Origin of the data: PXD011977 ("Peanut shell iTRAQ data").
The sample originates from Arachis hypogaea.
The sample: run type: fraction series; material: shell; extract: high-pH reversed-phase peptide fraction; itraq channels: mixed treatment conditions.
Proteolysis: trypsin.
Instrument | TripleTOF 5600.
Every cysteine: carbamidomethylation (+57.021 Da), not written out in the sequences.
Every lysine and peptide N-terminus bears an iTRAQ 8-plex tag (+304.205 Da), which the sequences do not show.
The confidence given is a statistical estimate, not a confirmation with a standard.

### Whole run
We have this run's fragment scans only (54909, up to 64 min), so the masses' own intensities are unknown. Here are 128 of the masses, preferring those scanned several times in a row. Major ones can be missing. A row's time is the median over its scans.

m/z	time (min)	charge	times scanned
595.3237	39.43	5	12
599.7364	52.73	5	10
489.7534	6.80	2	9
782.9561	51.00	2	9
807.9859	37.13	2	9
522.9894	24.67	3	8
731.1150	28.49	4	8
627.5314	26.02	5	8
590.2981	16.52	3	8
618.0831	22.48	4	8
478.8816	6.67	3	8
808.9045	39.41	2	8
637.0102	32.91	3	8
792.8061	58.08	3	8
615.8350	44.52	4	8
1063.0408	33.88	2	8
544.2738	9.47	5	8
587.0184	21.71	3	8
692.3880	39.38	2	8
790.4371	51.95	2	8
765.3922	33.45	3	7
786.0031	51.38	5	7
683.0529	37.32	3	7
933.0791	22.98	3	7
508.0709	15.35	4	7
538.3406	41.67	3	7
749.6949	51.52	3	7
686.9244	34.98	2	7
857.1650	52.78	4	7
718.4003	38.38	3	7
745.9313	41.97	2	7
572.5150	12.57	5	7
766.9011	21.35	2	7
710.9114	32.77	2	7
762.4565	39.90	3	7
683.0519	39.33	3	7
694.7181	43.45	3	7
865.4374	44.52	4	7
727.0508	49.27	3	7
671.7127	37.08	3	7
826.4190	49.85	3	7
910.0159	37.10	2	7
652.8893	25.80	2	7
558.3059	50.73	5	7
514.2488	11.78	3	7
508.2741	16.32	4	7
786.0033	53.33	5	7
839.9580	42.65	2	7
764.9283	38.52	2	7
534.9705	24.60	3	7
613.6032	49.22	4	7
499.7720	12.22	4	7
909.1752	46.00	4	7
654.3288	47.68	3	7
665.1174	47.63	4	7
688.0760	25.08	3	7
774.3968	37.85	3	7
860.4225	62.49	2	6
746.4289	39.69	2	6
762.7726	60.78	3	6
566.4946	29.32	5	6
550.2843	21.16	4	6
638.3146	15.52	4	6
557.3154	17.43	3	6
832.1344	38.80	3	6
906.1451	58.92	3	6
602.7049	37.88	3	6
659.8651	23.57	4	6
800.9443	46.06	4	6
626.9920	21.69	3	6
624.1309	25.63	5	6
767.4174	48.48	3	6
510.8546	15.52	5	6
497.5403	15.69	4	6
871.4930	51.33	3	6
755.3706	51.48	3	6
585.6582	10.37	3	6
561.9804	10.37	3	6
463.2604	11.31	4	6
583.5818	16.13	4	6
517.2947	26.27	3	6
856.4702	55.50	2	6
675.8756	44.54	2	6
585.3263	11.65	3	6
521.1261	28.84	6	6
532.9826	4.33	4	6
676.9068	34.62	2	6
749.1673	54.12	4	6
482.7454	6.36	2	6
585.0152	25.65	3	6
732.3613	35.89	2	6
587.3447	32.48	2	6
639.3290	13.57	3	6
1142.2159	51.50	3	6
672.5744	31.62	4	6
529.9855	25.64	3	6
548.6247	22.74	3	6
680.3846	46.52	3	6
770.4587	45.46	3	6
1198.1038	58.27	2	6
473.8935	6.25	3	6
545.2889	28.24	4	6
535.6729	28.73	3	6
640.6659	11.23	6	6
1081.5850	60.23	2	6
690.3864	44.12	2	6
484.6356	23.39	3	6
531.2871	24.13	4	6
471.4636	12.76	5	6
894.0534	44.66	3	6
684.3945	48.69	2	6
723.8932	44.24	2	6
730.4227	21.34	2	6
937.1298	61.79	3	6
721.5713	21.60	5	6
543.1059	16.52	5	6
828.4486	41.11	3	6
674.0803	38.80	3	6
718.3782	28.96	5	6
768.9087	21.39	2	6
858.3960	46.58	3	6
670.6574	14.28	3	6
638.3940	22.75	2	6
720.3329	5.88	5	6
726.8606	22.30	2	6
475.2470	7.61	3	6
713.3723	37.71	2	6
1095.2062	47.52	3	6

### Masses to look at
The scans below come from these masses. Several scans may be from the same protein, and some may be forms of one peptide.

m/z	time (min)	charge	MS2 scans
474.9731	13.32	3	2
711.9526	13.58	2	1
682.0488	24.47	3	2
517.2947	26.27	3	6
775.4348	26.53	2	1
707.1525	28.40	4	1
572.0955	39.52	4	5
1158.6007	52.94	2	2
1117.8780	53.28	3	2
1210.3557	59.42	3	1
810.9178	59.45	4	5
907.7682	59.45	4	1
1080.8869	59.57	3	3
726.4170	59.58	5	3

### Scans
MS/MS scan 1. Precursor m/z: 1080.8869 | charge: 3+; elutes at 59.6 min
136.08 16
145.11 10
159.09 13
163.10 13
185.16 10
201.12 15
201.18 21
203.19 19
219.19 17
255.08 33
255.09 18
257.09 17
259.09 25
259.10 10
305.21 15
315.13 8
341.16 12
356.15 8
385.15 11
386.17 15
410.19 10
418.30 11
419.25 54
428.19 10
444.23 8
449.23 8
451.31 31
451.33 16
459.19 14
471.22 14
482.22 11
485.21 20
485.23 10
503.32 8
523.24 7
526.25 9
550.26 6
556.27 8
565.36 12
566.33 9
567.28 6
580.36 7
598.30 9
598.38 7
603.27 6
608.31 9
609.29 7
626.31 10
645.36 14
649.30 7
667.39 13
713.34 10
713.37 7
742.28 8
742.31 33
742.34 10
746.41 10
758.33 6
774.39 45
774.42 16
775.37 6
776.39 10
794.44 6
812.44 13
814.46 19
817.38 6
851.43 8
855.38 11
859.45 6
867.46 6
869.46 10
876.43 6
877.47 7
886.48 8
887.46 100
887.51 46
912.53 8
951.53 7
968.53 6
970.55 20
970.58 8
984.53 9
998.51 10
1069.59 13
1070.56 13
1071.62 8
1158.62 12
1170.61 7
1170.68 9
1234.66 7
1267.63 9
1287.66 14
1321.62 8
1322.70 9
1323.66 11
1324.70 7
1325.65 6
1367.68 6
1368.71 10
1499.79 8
Identified fragments:
159.09 → imm(W)
305.21 → whole tag
419.25 → b1
428.19 → internal-PWGS
451.31 → y1
566.33 → y2
645.36 → b3
667.39 → y3
774.39 → b4
814.46 → y4
869.46 → b5-18
887.46 → b5
970.55 → y6
984.53 → b6
998.51 → y17-18^2+
1158.62 → y8
1170.61 → b7
1287.66 → y9
1367.68 → b10-18
1368.71 → y10-18
1499.79 → y11
Sequences that fit:
1) NPEEIPWGSAGADIIVESTGVFTDK (high, 90%)
Source protein: Glyceraldehyde-3-phosphate dehydrogenase (Ahy_A03g014022, A0A445DWQ9)

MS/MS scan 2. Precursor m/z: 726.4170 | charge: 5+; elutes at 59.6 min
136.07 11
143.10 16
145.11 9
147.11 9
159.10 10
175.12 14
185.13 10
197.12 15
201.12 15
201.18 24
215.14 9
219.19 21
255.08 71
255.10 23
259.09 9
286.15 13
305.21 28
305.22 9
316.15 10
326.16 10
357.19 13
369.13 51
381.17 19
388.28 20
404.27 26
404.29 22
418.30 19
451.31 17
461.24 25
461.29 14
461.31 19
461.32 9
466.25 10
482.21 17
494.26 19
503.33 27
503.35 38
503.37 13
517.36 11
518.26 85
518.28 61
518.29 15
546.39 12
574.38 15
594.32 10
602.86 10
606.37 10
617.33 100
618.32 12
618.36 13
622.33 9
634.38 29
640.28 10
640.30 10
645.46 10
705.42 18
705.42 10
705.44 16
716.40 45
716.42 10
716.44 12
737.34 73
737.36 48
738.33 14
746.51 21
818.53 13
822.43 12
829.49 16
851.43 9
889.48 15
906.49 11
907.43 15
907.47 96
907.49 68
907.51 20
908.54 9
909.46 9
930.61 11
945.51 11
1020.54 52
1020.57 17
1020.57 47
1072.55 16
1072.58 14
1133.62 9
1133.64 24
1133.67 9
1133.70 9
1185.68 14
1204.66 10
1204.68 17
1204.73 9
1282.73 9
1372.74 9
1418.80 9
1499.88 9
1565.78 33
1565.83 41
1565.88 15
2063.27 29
Identified fragments:
286.15 → y2-17
316.15 → internal-SDL
357.19 → y3-17
381.17 → internal-PPGE
461.24 → y4
494.26 → internal-PPGEL
503.35 → b2
518.26 → y5
617.33 → y6
634.38 → b3
645.46 → internal-VLK
705.42 → b4
716.40 → y7
746.51 → internal-TVLK
829.49 → y8
889.48 → b6-18
907.49 → b6
1020.57 → b7
1072.58 → y11
1133.67 → b8
1185.68 → y12
1204.68 → b9
1418.80 → b11
1499.88 → b12-18
1565.83 → y16
2063.27 → b14
Sequences that fit:
1) VVMASDLLALTVLKPPGELGADIVVGSAQR (very high, 99%)
Source protein: Glycine cleavage system P protein (Ahy_B06g085827, A0A444YVR3)

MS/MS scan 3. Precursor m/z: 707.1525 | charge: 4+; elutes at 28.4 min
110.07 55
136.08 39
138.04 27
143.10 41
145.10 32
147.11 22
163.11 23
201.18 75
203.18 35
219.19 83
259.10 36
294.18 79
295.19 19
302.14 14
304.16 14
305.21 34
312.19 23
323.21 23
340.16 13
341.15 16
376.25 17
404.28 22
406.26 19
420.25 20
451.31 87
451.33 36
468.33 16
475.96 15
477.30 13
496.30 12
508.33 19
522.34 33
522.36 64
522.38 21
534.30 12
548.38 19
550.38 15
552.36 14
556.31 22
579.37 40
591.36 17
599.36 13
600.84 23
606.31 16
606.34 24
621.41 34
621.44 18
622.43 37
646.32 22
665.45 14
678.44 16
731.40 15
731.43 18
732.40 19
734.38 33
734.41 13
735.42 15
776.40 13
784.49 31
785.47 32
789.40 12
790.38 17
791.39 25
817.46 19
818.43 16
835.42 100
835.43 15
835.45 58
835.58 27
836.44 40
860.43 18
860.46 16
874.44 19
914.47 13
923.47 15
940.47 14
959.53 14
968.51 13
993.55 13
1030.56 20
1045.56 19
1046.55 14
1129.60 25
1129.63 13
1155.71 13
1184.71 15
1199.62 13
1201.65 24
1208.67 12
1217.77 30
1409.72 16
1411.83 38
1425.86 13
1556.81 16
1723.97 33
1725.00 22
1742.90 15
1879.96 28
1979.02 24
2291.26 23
Identified fragments:
110.07 → imm(H)
305.21 → whole tag
404.28 → b1
468.33 → b3^2+
475.96 → b8^3+
508.33 → b4-17^2+
599.36 → b12^3+
731.40 → y6
860.43 → y7
959.53 → y8
1030.56 → y9
1217.77 → b6
1425.86 → b8
1725.00 → b11
Sequences that fit:
1) VKVPNAHAIADAAVESEINLR (high, 90%)
Source protein: Glycine cleavage system P protein (Ahy_B06g085827, A0A444YVR3)

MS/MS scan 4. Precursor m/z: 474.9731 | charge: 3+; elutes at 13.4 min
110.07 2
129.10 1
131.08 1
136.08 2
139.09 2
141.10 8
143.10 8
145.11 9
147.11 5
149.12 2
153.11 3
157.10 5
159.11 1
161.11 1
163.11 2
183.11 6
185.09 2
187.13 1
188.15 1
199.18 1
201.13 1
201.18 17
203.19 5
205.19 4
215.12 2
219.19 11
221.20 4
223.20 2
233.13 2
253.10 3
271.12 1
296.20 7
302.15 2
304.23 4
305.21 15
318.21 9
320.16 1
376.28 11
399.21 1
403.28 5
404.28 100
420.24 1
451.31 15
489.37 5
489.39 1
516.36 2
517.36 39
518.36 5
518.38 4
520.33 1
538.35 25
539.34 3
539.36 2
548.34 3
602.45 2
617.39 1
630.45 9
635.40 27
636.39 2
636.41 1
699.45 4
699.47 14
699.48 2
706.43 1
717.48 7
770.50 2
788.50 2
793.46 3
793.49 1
Identified fragments:
305.21 → whole tag
318.21 → y3^2+
376.28 → a1
404.28 → b1
451.31 → y1
489.37 → a2
517.36 → b2
520.33 → y2-18
538.35 → y2
602.45 → a3
617.39 → y3-18
630.45 → b3
635.40 → y3
699.47 → b4-18
706.43 → y4
717.48 → b4
770.50 → b5-18
788.50 → b5
793.46 → y5
Sequences that fit:
1) VIISAPSK (very high, 99%)
Source protein: Glyceraldehyde-3-phosphate dehydrogenase (Ahy_A03g014022, A0A445DWQ9)

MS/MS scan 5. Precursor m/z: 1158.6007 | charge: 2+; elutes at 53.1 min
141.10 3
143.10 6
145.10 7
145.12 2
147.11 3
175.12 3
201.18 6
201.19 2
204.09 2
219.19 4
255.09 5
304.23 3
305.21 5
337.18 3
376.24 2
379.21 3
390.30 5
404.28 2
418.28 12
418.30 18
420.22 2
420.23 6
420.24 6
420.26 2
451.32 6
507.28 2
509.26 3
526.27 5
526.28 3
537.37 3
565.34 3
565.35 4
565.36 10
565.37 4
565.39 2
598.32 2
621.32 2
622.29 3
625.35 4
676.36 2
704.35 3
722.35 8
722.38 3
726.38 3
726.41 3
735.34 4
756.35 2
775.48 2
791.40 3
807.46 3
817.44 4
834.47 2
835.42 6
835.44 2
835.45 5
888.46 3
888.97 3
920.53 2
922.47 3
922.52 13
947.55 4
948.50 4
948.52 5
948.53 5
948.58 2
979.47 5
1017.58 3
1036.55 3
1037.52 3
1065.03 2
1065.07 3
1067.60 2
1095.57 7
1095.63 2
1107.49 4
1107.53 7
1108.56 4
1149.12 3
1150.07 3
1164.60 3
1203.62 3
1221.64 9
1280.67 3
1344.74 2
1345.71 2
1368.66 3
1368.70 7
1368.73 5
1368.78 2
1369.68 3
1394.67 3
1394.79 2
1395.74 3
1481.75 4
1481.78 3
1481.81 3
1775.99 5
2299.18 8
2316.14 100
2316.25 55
Identified fragments:
175.12 → y1
305.21 → whole tag
379.21 → y3
420.24 → b1
507.28 → b2
526.28 → y4
621.32 → b3
625.35 → y5
676.36 → y12-17^2+
704.35 → b4-18
722.35 → b4
726.38 → y6
807.46 → y7-18
817.44 → b5-18
835.45 → b5
922.52 → y8
948.53 → b6
1036.55 → y9
1164.60 → y10
1203.62 → y11-18
1221.64 → y11
1280.67 → b9
1368.70 → y12
1481.78 → y13
Sequences that fit:
1) DSNTLLFGQNPVTVFGFR (very high, 99%)
Source protein: a variant or close relative of Glyceraldehyde-3-phosphate dehydrogenase (Ahy_A03g014022, A0A445DWQ9)

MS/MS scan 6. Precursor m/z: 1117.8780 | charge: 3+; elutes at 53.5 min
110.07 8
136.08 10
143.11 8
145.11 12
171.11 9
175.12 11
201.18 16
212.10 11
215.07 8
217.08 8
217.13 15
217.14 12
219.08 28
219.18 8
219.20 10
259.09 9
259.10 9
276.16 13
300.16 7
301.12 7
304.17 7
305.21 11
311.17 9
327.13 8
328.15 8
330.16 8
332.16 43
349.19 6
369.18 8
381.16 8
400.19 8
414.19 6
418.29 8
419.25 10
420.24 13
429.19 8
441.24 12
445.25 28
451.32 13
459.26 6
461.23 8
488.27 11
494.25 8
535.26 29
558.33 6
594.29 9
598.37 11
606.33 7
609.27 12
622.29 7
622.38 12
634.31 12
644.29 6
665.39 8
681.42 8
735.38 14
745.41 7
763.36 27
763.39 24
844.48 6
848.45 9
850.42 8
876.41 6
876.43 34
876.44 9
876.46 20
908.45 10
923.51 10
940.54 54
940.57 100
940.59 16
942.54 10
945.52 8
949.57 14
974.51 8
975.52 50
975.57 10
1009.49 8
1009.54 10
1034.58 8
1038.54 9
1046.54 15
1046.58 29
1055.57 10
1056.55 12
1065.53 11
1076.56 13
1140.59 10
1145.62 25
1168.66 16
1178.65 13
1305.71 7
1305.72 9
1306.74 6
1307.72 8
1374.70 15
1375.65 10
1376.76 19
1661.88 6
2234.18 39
Identified fragments:
136.08 → imm(Y)
305.21 → whole tag
420.24 → b1
451.32 → y1
535.26 → b2
681.42 → y3-64
735.38 → a4
745.41 → y3
763.39 → b4
876.46 → b5
975.52 → b6
1009.54 → y5
1046.58 → b7
1140.59 → y6
1145.62 → b8
1374.70 → b10
Sequences that fit:
1) DDVELVAVNDPFITTDYMTYM(+15.99)FK (very high, 98%)
Source protein: Glyceraldehyde-3-phosphate dehydrogenase (Ahy_A03g014022, A0A445DWQ9)

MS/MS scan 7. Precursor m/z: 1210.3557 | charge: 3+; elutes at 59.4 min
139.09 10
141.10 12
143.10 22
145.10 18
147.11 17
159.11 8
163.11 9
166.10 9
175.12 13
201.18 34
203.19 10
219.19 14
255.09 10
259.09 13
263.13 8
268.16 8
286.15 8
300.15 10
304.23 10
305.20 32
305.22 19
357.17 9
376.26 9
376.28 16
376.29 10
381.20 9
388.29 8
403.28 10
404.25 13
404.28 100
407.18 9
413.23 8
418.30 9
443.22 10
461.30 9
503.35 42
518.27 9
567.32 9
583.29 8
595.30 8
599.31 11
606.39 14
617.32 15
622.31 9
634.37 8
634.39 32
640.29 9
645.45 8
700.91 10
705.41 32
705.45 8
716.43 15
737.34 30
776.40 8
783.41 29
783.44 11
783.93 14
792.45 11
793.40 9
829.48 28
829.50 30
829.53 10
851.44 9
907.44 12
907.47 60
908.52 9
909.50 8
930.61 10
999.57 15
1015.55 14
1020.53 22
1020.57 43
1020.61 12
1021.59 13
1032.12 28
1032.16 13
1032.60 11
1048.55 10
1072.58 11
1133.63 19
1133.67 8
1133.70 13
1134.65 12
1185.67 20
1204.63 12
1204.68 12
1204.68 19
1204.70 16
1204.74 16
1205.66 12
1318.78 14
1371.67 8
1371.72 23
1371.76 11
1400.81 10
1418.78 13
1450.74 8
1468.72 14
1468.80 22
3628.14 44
Identified fragments:
175.12 → y1
286.15 → y2-17
376.28 → a1
404.28 → b1
503.35 → b2
518.27 → y5
606.39 → a3
617.32 → y6
634.39 → b3
645.45 → internal-VLK
705.41 → b4
783.41 → y16^2+
792.45 → b5
829.48 → y8
907.47 → b6
999.57 → y17^2+
1015.55 → y10
1020.57 → b7
1032.16 → b14^2+
1072.58 → y11
1133.67 → b8
1185.67 → y12
1204.70 → b9
1371.72 → y14
1400.81 → b11-18
1450.74 → y15-18
1468.80 → y15
Sequences that fit:
1) VVMASDLLALTVLKPPGELGADIVVGSAQR at M+1 (very high, 99%)
Source protein: Glycine cleavage system P protein (Ahy_B06g085827, A0A444YVR3)

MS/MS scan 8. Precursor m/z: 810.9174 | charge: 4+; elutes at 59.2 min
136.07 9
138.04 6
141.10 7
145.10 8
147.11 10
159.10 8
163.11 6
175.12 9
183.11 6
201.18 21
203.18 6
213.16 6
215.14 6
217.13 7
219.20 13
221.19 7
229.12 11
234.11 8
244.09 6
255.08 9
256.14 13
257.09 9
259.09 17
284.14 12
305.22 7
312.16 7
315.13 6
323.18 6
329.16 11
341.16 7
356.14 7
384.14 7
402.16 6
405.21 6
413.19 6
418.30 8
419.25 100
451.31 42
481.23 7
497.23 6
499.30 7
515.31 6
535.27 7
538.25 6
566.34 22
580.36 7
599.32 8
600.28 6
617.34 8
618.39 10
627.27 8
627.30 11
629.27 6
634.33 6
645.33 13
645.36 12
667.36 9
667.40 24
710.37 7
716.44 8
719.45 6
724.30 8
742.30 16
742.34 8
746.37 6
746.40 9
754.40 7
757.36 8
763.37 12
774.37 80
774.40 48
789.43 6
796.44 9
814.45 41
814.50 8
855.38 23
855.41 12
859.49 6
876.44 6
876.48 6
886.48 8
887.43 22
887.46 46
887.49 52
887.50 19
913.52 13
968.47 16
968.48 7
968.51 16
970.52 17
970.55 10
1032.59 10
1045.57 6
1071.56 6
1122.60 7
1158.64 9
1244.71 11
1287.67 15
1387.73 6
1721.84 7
Same neutral mass as scan 1, in a different charge state and at about the same time. The peaks in common include that scan's b3, b4, y2, y3, y4, y6, y8 and y9.
Identified fragments:
315.13 → internal-AGAD
341.16 → internal-PWG
405.21 → internal-TGVF
419.25 → b1
566.34 → y2
617.34 → a3
645.36 → b3
667.40 → y3
746.40 → a4
757.36 → b4-17
774.40 → b4
796.44 → y4-18
814.45 → y4
887.49 → b5
913.52 → y5
970.55 → y6
1158.64 → y8
1287.67 → y9
Sequences that fit:
1) NPEEIPWGSAGADIIVESTGVFTDK (high, 90%)
Source protein: Glyceraldehyde-3-phosphate dehydrogenase (Ahy_A03g014022, A0A445DWQ9)

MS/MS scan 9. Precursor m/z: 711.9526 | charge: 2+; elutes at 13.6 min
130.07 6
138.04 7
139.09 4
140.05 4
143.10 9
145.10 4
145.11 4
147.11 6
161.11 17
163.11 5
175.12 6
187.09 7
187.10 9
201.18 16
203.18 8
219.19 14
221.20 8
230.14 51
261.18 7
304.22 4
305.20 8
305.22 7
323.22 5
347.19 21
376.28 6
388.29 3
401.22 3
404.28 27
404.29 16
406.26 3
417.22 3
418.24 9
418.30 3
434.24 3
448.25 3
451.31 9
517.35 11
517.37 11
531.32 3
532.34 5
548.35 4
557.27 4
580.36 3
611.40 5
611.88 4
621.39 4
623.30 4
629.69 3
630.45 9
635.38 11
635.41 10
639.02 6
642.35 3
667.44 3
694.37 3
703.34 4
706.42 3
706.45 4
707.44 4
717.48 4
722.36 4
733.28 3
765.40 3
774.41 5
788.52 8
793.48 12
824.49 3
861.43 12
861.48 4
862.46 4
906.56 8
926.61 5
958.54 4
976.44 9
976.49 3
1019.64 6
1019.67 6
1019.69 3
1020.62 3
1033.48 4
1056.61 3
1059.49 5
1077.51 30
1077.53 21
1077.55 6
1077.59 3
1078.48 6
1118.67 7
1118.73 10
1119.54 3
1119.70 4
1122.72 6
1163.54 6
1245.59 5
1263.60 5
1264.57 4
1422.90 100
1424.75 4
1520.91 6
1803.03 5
Same neutral mass as scan 4, in a different charge state and at about the same time. Shared peaks include that scan's b1, b2, b3, b4, b5 and y1.
Identified fragments:
376.28 → a1
404.28 → b1
451.31 → y1
517.37 → b2
630.45 → b3
635.41 → y3
706.45 → y4
717.48 → b4
788.52 → b5
793.48 → y5
906.56 → y6
1019.64 → y7
Sequences that fit:
1) VIISAPSK (high, 90%)
Source protein: Glyceraldehyde-3-phosphate dehydrogenase (Ahy_A03g014022, A0A445DWQ9)

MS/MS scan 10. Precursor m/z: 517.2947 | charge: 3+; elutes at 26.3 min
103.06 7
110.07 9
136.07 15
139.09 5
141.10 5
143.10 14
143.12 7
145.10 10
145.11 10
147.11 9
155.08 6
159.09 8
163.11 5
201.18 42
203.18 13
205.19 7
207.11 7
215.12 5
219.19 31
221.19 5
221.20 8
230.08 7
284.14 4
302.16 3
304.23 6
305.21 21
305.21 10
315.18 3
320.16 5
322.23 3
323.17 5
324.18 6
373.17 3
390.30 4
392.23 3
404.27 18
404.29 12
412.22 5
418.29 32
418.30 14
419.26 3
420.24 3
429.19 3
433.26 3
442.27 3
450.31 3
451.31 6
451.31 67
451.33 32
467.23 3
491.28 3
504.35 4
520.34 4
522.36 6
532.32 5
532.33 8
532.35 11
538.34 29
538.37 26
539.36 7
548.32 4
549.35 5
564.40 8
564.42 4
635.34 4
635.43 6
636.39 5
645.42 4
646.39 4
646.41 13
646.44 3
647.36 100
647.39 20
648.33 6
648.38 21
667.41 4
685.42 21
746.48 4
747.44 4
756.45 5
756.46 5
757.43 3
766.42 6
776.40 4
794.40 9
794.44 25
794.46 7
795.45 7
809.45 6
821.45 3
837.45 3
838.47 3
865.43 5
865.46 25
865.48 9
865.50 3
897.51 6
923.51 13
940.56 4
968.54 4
Identified fragments:
305.21 → whole tag
390.30 → a1
418.29 → b1
451.31 → y1
504.35 → a2
520.34 → y2-18
532.33 → b2
538.34 → y2
647.36 → b3
667.41 → y3-18
685.42 → y3
756.46 → y4
776.40 → b4-18
794.44 → b4
865.48 → b5
Sequences that fit:
1) LNDFAFSK (very high, 99%)
Source protein: Glycine cleavage system P protein (Ahy_B06g085827, A0A444YVR3)

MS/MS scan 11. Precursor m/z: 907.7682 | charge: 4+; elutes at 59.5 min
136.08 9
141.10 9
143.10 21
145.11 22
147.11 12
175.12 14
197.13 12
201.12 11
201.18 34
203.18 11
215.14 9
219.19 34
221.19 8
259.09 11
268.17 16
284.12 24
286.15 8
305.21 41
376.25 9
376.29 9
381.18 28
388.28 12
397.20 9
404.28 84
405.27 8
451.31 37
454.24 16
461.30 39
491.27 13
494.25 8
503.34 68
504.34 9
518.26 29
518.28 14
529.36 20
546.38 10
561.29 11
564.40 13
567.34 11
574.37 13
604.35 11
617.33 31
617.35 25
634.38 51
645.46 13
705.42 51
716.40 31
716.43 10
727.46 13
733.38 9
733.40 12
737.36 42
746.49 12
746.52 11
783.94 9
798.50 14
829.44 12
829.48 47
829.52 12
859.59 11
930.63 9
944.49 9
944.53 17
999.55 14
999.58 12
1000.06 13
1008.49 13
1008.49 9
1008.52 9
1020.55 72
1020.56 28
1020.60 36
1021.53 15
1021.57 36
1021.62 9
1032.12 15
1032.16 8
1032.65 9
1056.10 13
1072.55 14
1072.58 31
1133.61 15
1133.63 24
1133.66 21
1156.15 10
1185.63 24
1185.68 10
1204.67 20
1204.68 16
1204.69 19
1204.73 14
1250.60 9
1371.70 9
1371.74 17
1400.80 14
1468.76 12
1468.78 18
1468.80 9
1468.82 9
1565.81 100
Same neutral mass as scan 2, at another charge and at about the same time. The peaks in common include scan 2's b9, y5, y6, y7, y8, y11, y12 and y16.
Identified fragments:
175.12 → y1
284.12 → internal-PGE
286.15 → y2-17
376.29 → a1
381.18 → internal-PPGE
404.28 → b1
494.25 → internal-PPGEL
503.34 → b2
518.26 → y5
617.33 → y6
634.38 → b3
645.46 → internal-VLK
705.42 → b4
716.40 → y7
829.48 → y8
944.53 → y9
999.58 → y17^2+
1020.56 → b7
1032.16 → b14^2+
1056.10 → y18^2+
1072.58 → y11
1133.66 → b8
1156.15 → y20^2+
1185.68 → y12
1204.69 → b9
1371.74 → y14
1400.80 → b11-18
1468.78 → y15
1565.81 → y16
Sequences that fit:
1) VVMASDLLALTVLKPPGELGADIVVGSAQR (very high, 99%)
Source protein: Glycine cleavage system P protein (Ahy_B06g085827, A0A444YVR3)

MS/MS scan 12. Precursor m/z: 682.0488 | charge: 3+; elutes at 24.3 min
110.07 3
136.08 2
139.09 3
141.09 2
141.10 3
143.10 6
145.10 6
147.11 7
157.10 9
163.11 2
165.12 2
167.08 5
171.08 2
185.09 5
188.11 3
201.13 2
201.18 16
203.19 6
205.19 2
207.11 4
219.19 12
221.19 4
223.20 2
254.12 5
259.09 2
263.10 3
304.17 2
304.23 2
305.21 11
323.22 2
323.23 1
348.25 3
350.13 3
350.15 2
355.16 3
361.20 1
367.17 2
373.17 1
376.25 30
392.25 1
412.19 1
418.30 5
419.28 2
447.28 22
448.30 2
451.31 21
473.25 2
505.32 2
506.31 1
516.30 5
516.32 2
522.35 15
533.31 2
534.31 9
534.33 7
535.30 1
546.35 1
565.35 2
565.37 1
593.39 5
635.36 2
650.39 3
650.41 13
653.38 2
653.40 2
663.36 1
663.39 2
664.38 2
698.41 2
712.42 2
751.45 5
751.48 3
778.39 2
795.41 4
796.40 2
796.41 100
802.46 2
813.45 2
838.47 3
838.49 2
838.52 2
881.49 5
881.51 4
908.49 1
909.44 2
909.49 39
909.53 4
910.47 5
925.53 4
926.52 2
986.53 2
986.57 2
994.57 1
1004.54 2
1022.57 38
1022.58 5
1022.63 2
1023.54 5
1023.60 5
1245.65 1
Identified fragments:
185.09 → internal-PS
263.10 → internal-FN(+0.98)
305.21 → whole tag
348.25 → a1
350.13 → internal-SFN(+0.98)
376.25 → b1
447.28 → b2
451.31 → y1
505.32 → y2-17
522.35 → y2
534.31 → b3
593.39 → y3
650.41 → y4
778.39 → b5-18
796.41 → b5
838.49 → y6
908.49 → y7-17
909.49 → b6
1022.57 → y8
1022.58 → b7
Sequences that fit:
1) AASFN(+0.98)IIPSSTGAAK (very high, 99%)
Source protein: Glyceraldehyde-3-phosphate dehydrogenase (Ahy_A03g014022, A0A445DWQ9)

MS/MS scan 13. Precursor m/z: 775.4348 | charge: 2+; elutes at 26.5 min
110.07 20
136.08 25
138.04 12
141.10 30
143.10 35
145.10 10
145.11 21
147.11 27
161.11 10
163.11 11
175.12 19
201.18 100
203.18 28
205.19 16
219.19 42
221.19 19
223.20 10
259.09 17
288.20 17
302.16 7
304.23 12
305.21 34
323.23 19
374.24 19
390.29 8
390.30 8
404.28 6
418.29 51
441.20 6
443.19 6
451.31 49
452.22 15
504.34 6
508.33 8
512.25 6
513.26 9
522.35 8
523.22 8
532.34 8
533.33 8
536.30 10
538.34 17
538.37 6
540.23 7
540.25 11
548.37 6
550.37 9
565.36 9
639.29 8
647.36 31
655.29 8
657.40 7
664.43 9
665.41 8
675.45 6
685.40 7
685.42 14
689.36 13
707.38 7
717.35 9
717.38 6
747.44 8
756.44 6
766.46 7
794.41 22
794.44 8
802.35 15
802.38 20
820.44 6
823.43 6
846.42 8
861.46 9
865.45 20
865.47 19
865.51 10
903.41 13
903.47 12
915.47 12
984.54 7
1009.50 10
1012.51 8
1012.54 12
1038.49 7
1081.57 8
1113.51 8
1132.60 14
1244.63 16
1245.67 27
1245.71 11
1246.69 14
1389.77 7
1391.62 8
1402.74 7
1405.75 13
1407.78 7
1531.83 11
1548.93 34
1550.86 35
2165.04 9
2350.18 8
The same neutral mass as scan 10, in a different charge state and at about the same time. Shared peaks include that scan's b1, b2, b3, b4, b5, y1, y2 and y3.
Identified fragments:
305.21 → whole tag
390.30 → a1
418.29 → b1
451.31 → y1
504.34 → a2
532.34 → b2
538.34 → y2
647.36 → b3
685.42 → y3
794.44 → b4
865.47 → b5
984.54 → a6
1012.54 → b6
1081.57 → b7-18
1132.60 → y7
Sequences that fit:
1) LNDFAFSK (very high, 99%)
Source protein: Glycine cleavage system P protein (Ahy_B06g085827, A0A444YVR3)

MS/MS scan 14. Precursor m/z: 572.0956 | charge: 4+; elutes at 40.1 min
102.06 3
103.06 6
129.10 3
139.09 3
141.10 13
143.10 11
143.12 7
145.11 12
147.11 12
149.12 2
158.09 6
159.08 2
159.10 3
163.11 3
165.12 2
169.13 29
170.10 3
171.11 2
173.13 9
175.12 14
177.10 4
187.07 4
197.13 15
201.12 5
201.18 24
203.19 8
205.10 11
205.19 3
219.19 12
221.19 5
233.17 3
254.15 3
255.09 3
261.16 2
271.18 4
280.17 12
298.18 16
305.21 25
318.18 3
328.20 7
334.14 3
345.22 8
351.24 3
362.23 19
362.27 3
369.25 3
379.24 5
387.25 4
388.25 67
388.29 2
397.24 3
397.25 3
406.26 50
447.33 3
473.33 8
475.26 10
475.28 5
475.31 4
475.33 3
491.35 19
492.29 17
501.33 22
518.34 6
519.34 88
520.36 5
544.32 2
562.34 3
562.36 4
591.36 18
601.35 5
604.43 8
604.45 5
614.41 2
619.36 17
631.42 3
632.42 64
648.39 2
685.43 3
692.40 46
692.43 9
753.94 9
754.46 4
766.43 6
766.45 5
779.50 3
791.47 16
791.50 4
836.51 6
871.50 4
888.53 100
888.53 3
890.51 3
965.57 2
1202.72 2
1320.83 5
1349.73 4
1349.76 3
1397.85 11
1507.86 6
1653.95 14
Identified fragments:
102.06 → imm(E)
143.12 → internal-GI-28
158.09 → y1-17
159.08 → internal-GE-28
169.13 → internal-PV-28
171.11 → internal-GI
173.13 → internal-VT-28
175.12 → y1
177.10 → internal-FG-28
187.07 → internal-GE
197.13 → internal-PV
201.12 → internal-VT
205.10 → internal-FG
271.18 → y2-17
280.17 → internal-PVT-18
298.18 → internal-PVT
305.21 → whole tag
318.18 → internal-LFG
328.20 → y3-17
345.22 → y3
406.26 → b1
475.26 → y4-17
491.35 → a2
492.29 → y4
501.33 → b2-18
519.34 → b2
591.36 → y5
604.43 → a3
614.41 → b3-18
619.36 → internal-GEK
632.42 → b3
692.40 → y6
753.94 → y11^2+
779.50 → b4
791.47 → y7
836.51 → b5
871.50 → y8-17
888.53 → y8
965.57 → b6
1320.83 → y9
1397.85 → b7
1653.95 → y12
Sequences that fit:
1) TLLFGEKPVTVFGIR (very high, 99%)
Source protein: Glyceraldehyde-3-phosphate dehydrogenase (Ahy_A03g014022, A0A445DWQ9)

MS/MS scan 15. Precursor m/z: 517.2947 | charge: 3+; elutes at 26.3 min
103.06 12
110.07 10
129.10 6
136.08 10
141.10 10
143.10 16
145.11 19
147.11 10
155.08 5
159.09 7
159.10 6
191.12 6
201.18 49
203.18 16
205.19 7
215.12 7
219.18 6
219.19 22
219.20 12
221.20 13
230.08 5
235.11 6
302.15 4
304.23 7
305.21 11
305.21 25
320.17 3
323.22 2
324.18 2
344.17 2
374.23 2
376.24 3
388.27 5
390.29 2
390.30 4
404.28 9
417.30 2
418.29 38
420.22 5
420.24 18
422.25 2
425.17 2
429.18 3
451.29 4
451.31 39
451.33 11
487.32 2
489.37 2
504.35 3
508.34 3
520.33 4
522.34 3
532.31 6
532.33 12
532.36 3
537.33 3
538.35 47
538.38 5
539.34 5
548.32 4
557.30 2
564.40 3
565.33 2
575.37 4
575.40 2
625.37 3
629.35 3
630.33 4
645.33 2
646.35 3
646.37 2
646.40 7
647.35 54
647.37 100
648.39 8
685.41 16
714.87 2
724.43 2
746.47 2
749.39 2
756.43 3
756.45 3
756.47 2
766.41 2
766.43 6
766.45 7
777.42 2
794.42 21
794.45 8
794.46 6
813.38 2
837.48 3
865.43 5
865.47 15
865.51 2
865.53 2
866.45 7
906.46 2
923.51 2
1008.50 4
The same precursor as scan 10 and at about the same time. Recurring here: scan 10's b2, b3, b4, b5, y1, y2, y3 and y4.
Identified fragments:
305.21 → whole tag
390.30 → a1
418.29 → b1
451.31 → y1
504.35 → a2
520.33 → y2-18
532.33 → b2
538.35 → y2
629.35 → b3-18
630.33 → b3-17
647.37 → b3
685.41 → y3
756.45 → y4
766.43 → a4
777.42 → b4-17
794.45 → b4
837.48 → a5
865.47 → b5
Sequences that fit:
1) LNDFAFSK (very high, 99%)
Source protein: Glycine cleavage system P protein (Ahy_B06g085827, A0A444YVR3)

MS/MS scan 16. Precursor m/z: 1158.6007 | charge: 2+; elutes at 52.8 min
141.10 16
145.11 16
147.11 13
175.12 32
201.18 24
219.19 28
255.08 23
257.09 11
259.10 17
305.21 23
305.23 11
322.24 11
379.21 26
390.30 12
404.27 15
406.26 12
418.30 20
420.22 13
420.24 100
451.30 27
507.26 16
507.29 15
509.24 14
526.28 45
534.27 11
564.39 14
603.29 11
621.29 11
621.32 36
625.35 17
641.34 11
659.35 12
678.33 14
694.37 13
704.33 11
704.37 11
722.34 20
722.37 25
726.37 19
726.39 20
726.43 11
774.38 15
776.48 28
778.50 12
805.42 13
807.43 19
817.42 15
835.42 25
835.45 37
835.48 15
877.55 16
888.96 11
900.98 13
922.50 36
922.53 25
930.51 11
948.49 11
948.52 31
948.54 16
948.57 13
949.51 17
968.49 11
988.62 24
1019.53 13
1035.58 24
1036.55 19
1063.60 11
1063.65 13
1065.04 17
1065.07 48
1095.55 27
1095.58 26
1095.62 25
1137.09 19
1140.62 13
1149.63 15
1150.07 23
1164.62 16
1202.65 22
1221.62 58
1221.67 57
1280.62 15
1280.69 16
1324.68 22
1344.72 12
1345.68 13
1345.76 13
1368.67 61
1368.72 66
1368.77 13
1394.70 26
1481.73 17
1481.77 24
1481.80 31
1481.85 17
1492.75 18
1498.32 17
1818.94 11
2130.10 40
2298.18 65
The same precursor as scan 5 and at about the same time. Recurring here: scan 5's y5, y6, y8, y9, y10, y11, y12 and y13.
Identified fragments:
175.12 → y1
379.21 → y3
420.24 → b1
509.24 → y4-17
526.28 → y4
621.32 → b3
625.35 → y5
694.37 → a4
722.37 → b4
726.39 → y6
835.45 → b5
922.53 → y8
930.51 → b6-18
948.52 → b6
1019.53 → y9-17
1036.55 → y9
1095.62 → b7
1149.63 → precursor-18^2+
1164.62 → y10
1221.62 → y11
1280.69 → b9
1368.72 → y12
1394.70 → b10
1481.80 → y13
Sequences that fit:
1) DSNTLLFGQNPVTVFGFR (very high, 99%)
Source protein: a variant or close relative of Glyceraldehyde-3-phosphate dehydrogenase (Ahy_A03g014022, A0A445DWQ9)

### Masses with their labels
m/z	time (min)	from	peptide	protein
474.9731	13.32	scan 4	VIISAPSK	Glyceraldehyde-3-phosphate dehydrogenase (A0A445DWQ9)
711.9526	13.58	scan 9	VIISAPSK	Glyceraldehyde-3-phosphate dehydrogenase (A0A445DWQ9)
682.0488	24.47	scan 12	AASFN(+0.98)IIPSSTGAAK	Glyceraldehyde-3-phosphate dehydrogenase (A0A445DWQ9)
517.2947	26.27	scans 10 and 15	LNDFAFSK	Glycine cleavage system P protein (A0A444YVR3)
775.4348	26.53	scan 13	LNDFAFSK	Glycine cleavage system P protein (A0A444YVR3)
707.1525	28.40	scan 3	VKVPNAHAIADAAVESEINLR	Glycine cleavage system P protein (A0A444YVR3)
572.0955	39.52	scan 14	TLLFGEKPVTVFGIR	Glyceraldehyde-3-phosphate dehydrogenase (A0A445DWQ9)
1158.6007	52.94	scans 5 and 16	DSNTLLFGQNPVTVFGFR	a variant or close relative of Glyceraldehyde-3-phosphate dehydrogenase (A0A445DWQ9)
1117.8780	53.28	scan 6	DDVELVAVNDPFITTDYMTYM(+15.99)FK	Glyceraldehyde-3-phosphate dehydrogenase (A0A445DWQ9)
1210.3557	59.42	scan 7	VVMASDLLALTVLKPPGELGADIVVGSAQR at M+1	Glycine cleavage system P protein (A0A444YVR3)
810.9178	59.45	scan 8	NPEEIPWGSAGADIIVESTGVFTDK	Glyceraldehyde-3-phosphate dehydrogenase (A0A445DWQ9)
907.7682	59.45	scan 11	VVMASDLLALTVLKPPGELGADIVVGSAQR	Glycine cleavage system P protein (A0A444YVR3)
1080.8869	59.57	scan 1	NPEEIPWGSAGADIIVESTGVFTDK	Glyceraldehyde-3-phosphate dehydrogenase (A0A445DWQ9)
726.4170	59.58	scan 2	VVMASDLLALTVLKPPGELGADIVVGSAQR	Glycine cleavage system P protein (A0A444YVR3)

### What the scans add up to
- Scans 1, 4, 5, 6, 8, 9, 12, 14 and 16: 6 peptides of Glyceraldehyde-3-phosphate dehydrogenase (Ahy_A03g014022, A0A445DWQ9) or of its close relatives.
- Scans 2, 3, 7, 10, 11, 13 and 15: 3 peptides of Glycine cleavage system P protein (Ahy_B06g085827, A0A444YVR3). These scans cover residues 120-127, 313-342 and 463-483 of its 1041 residues.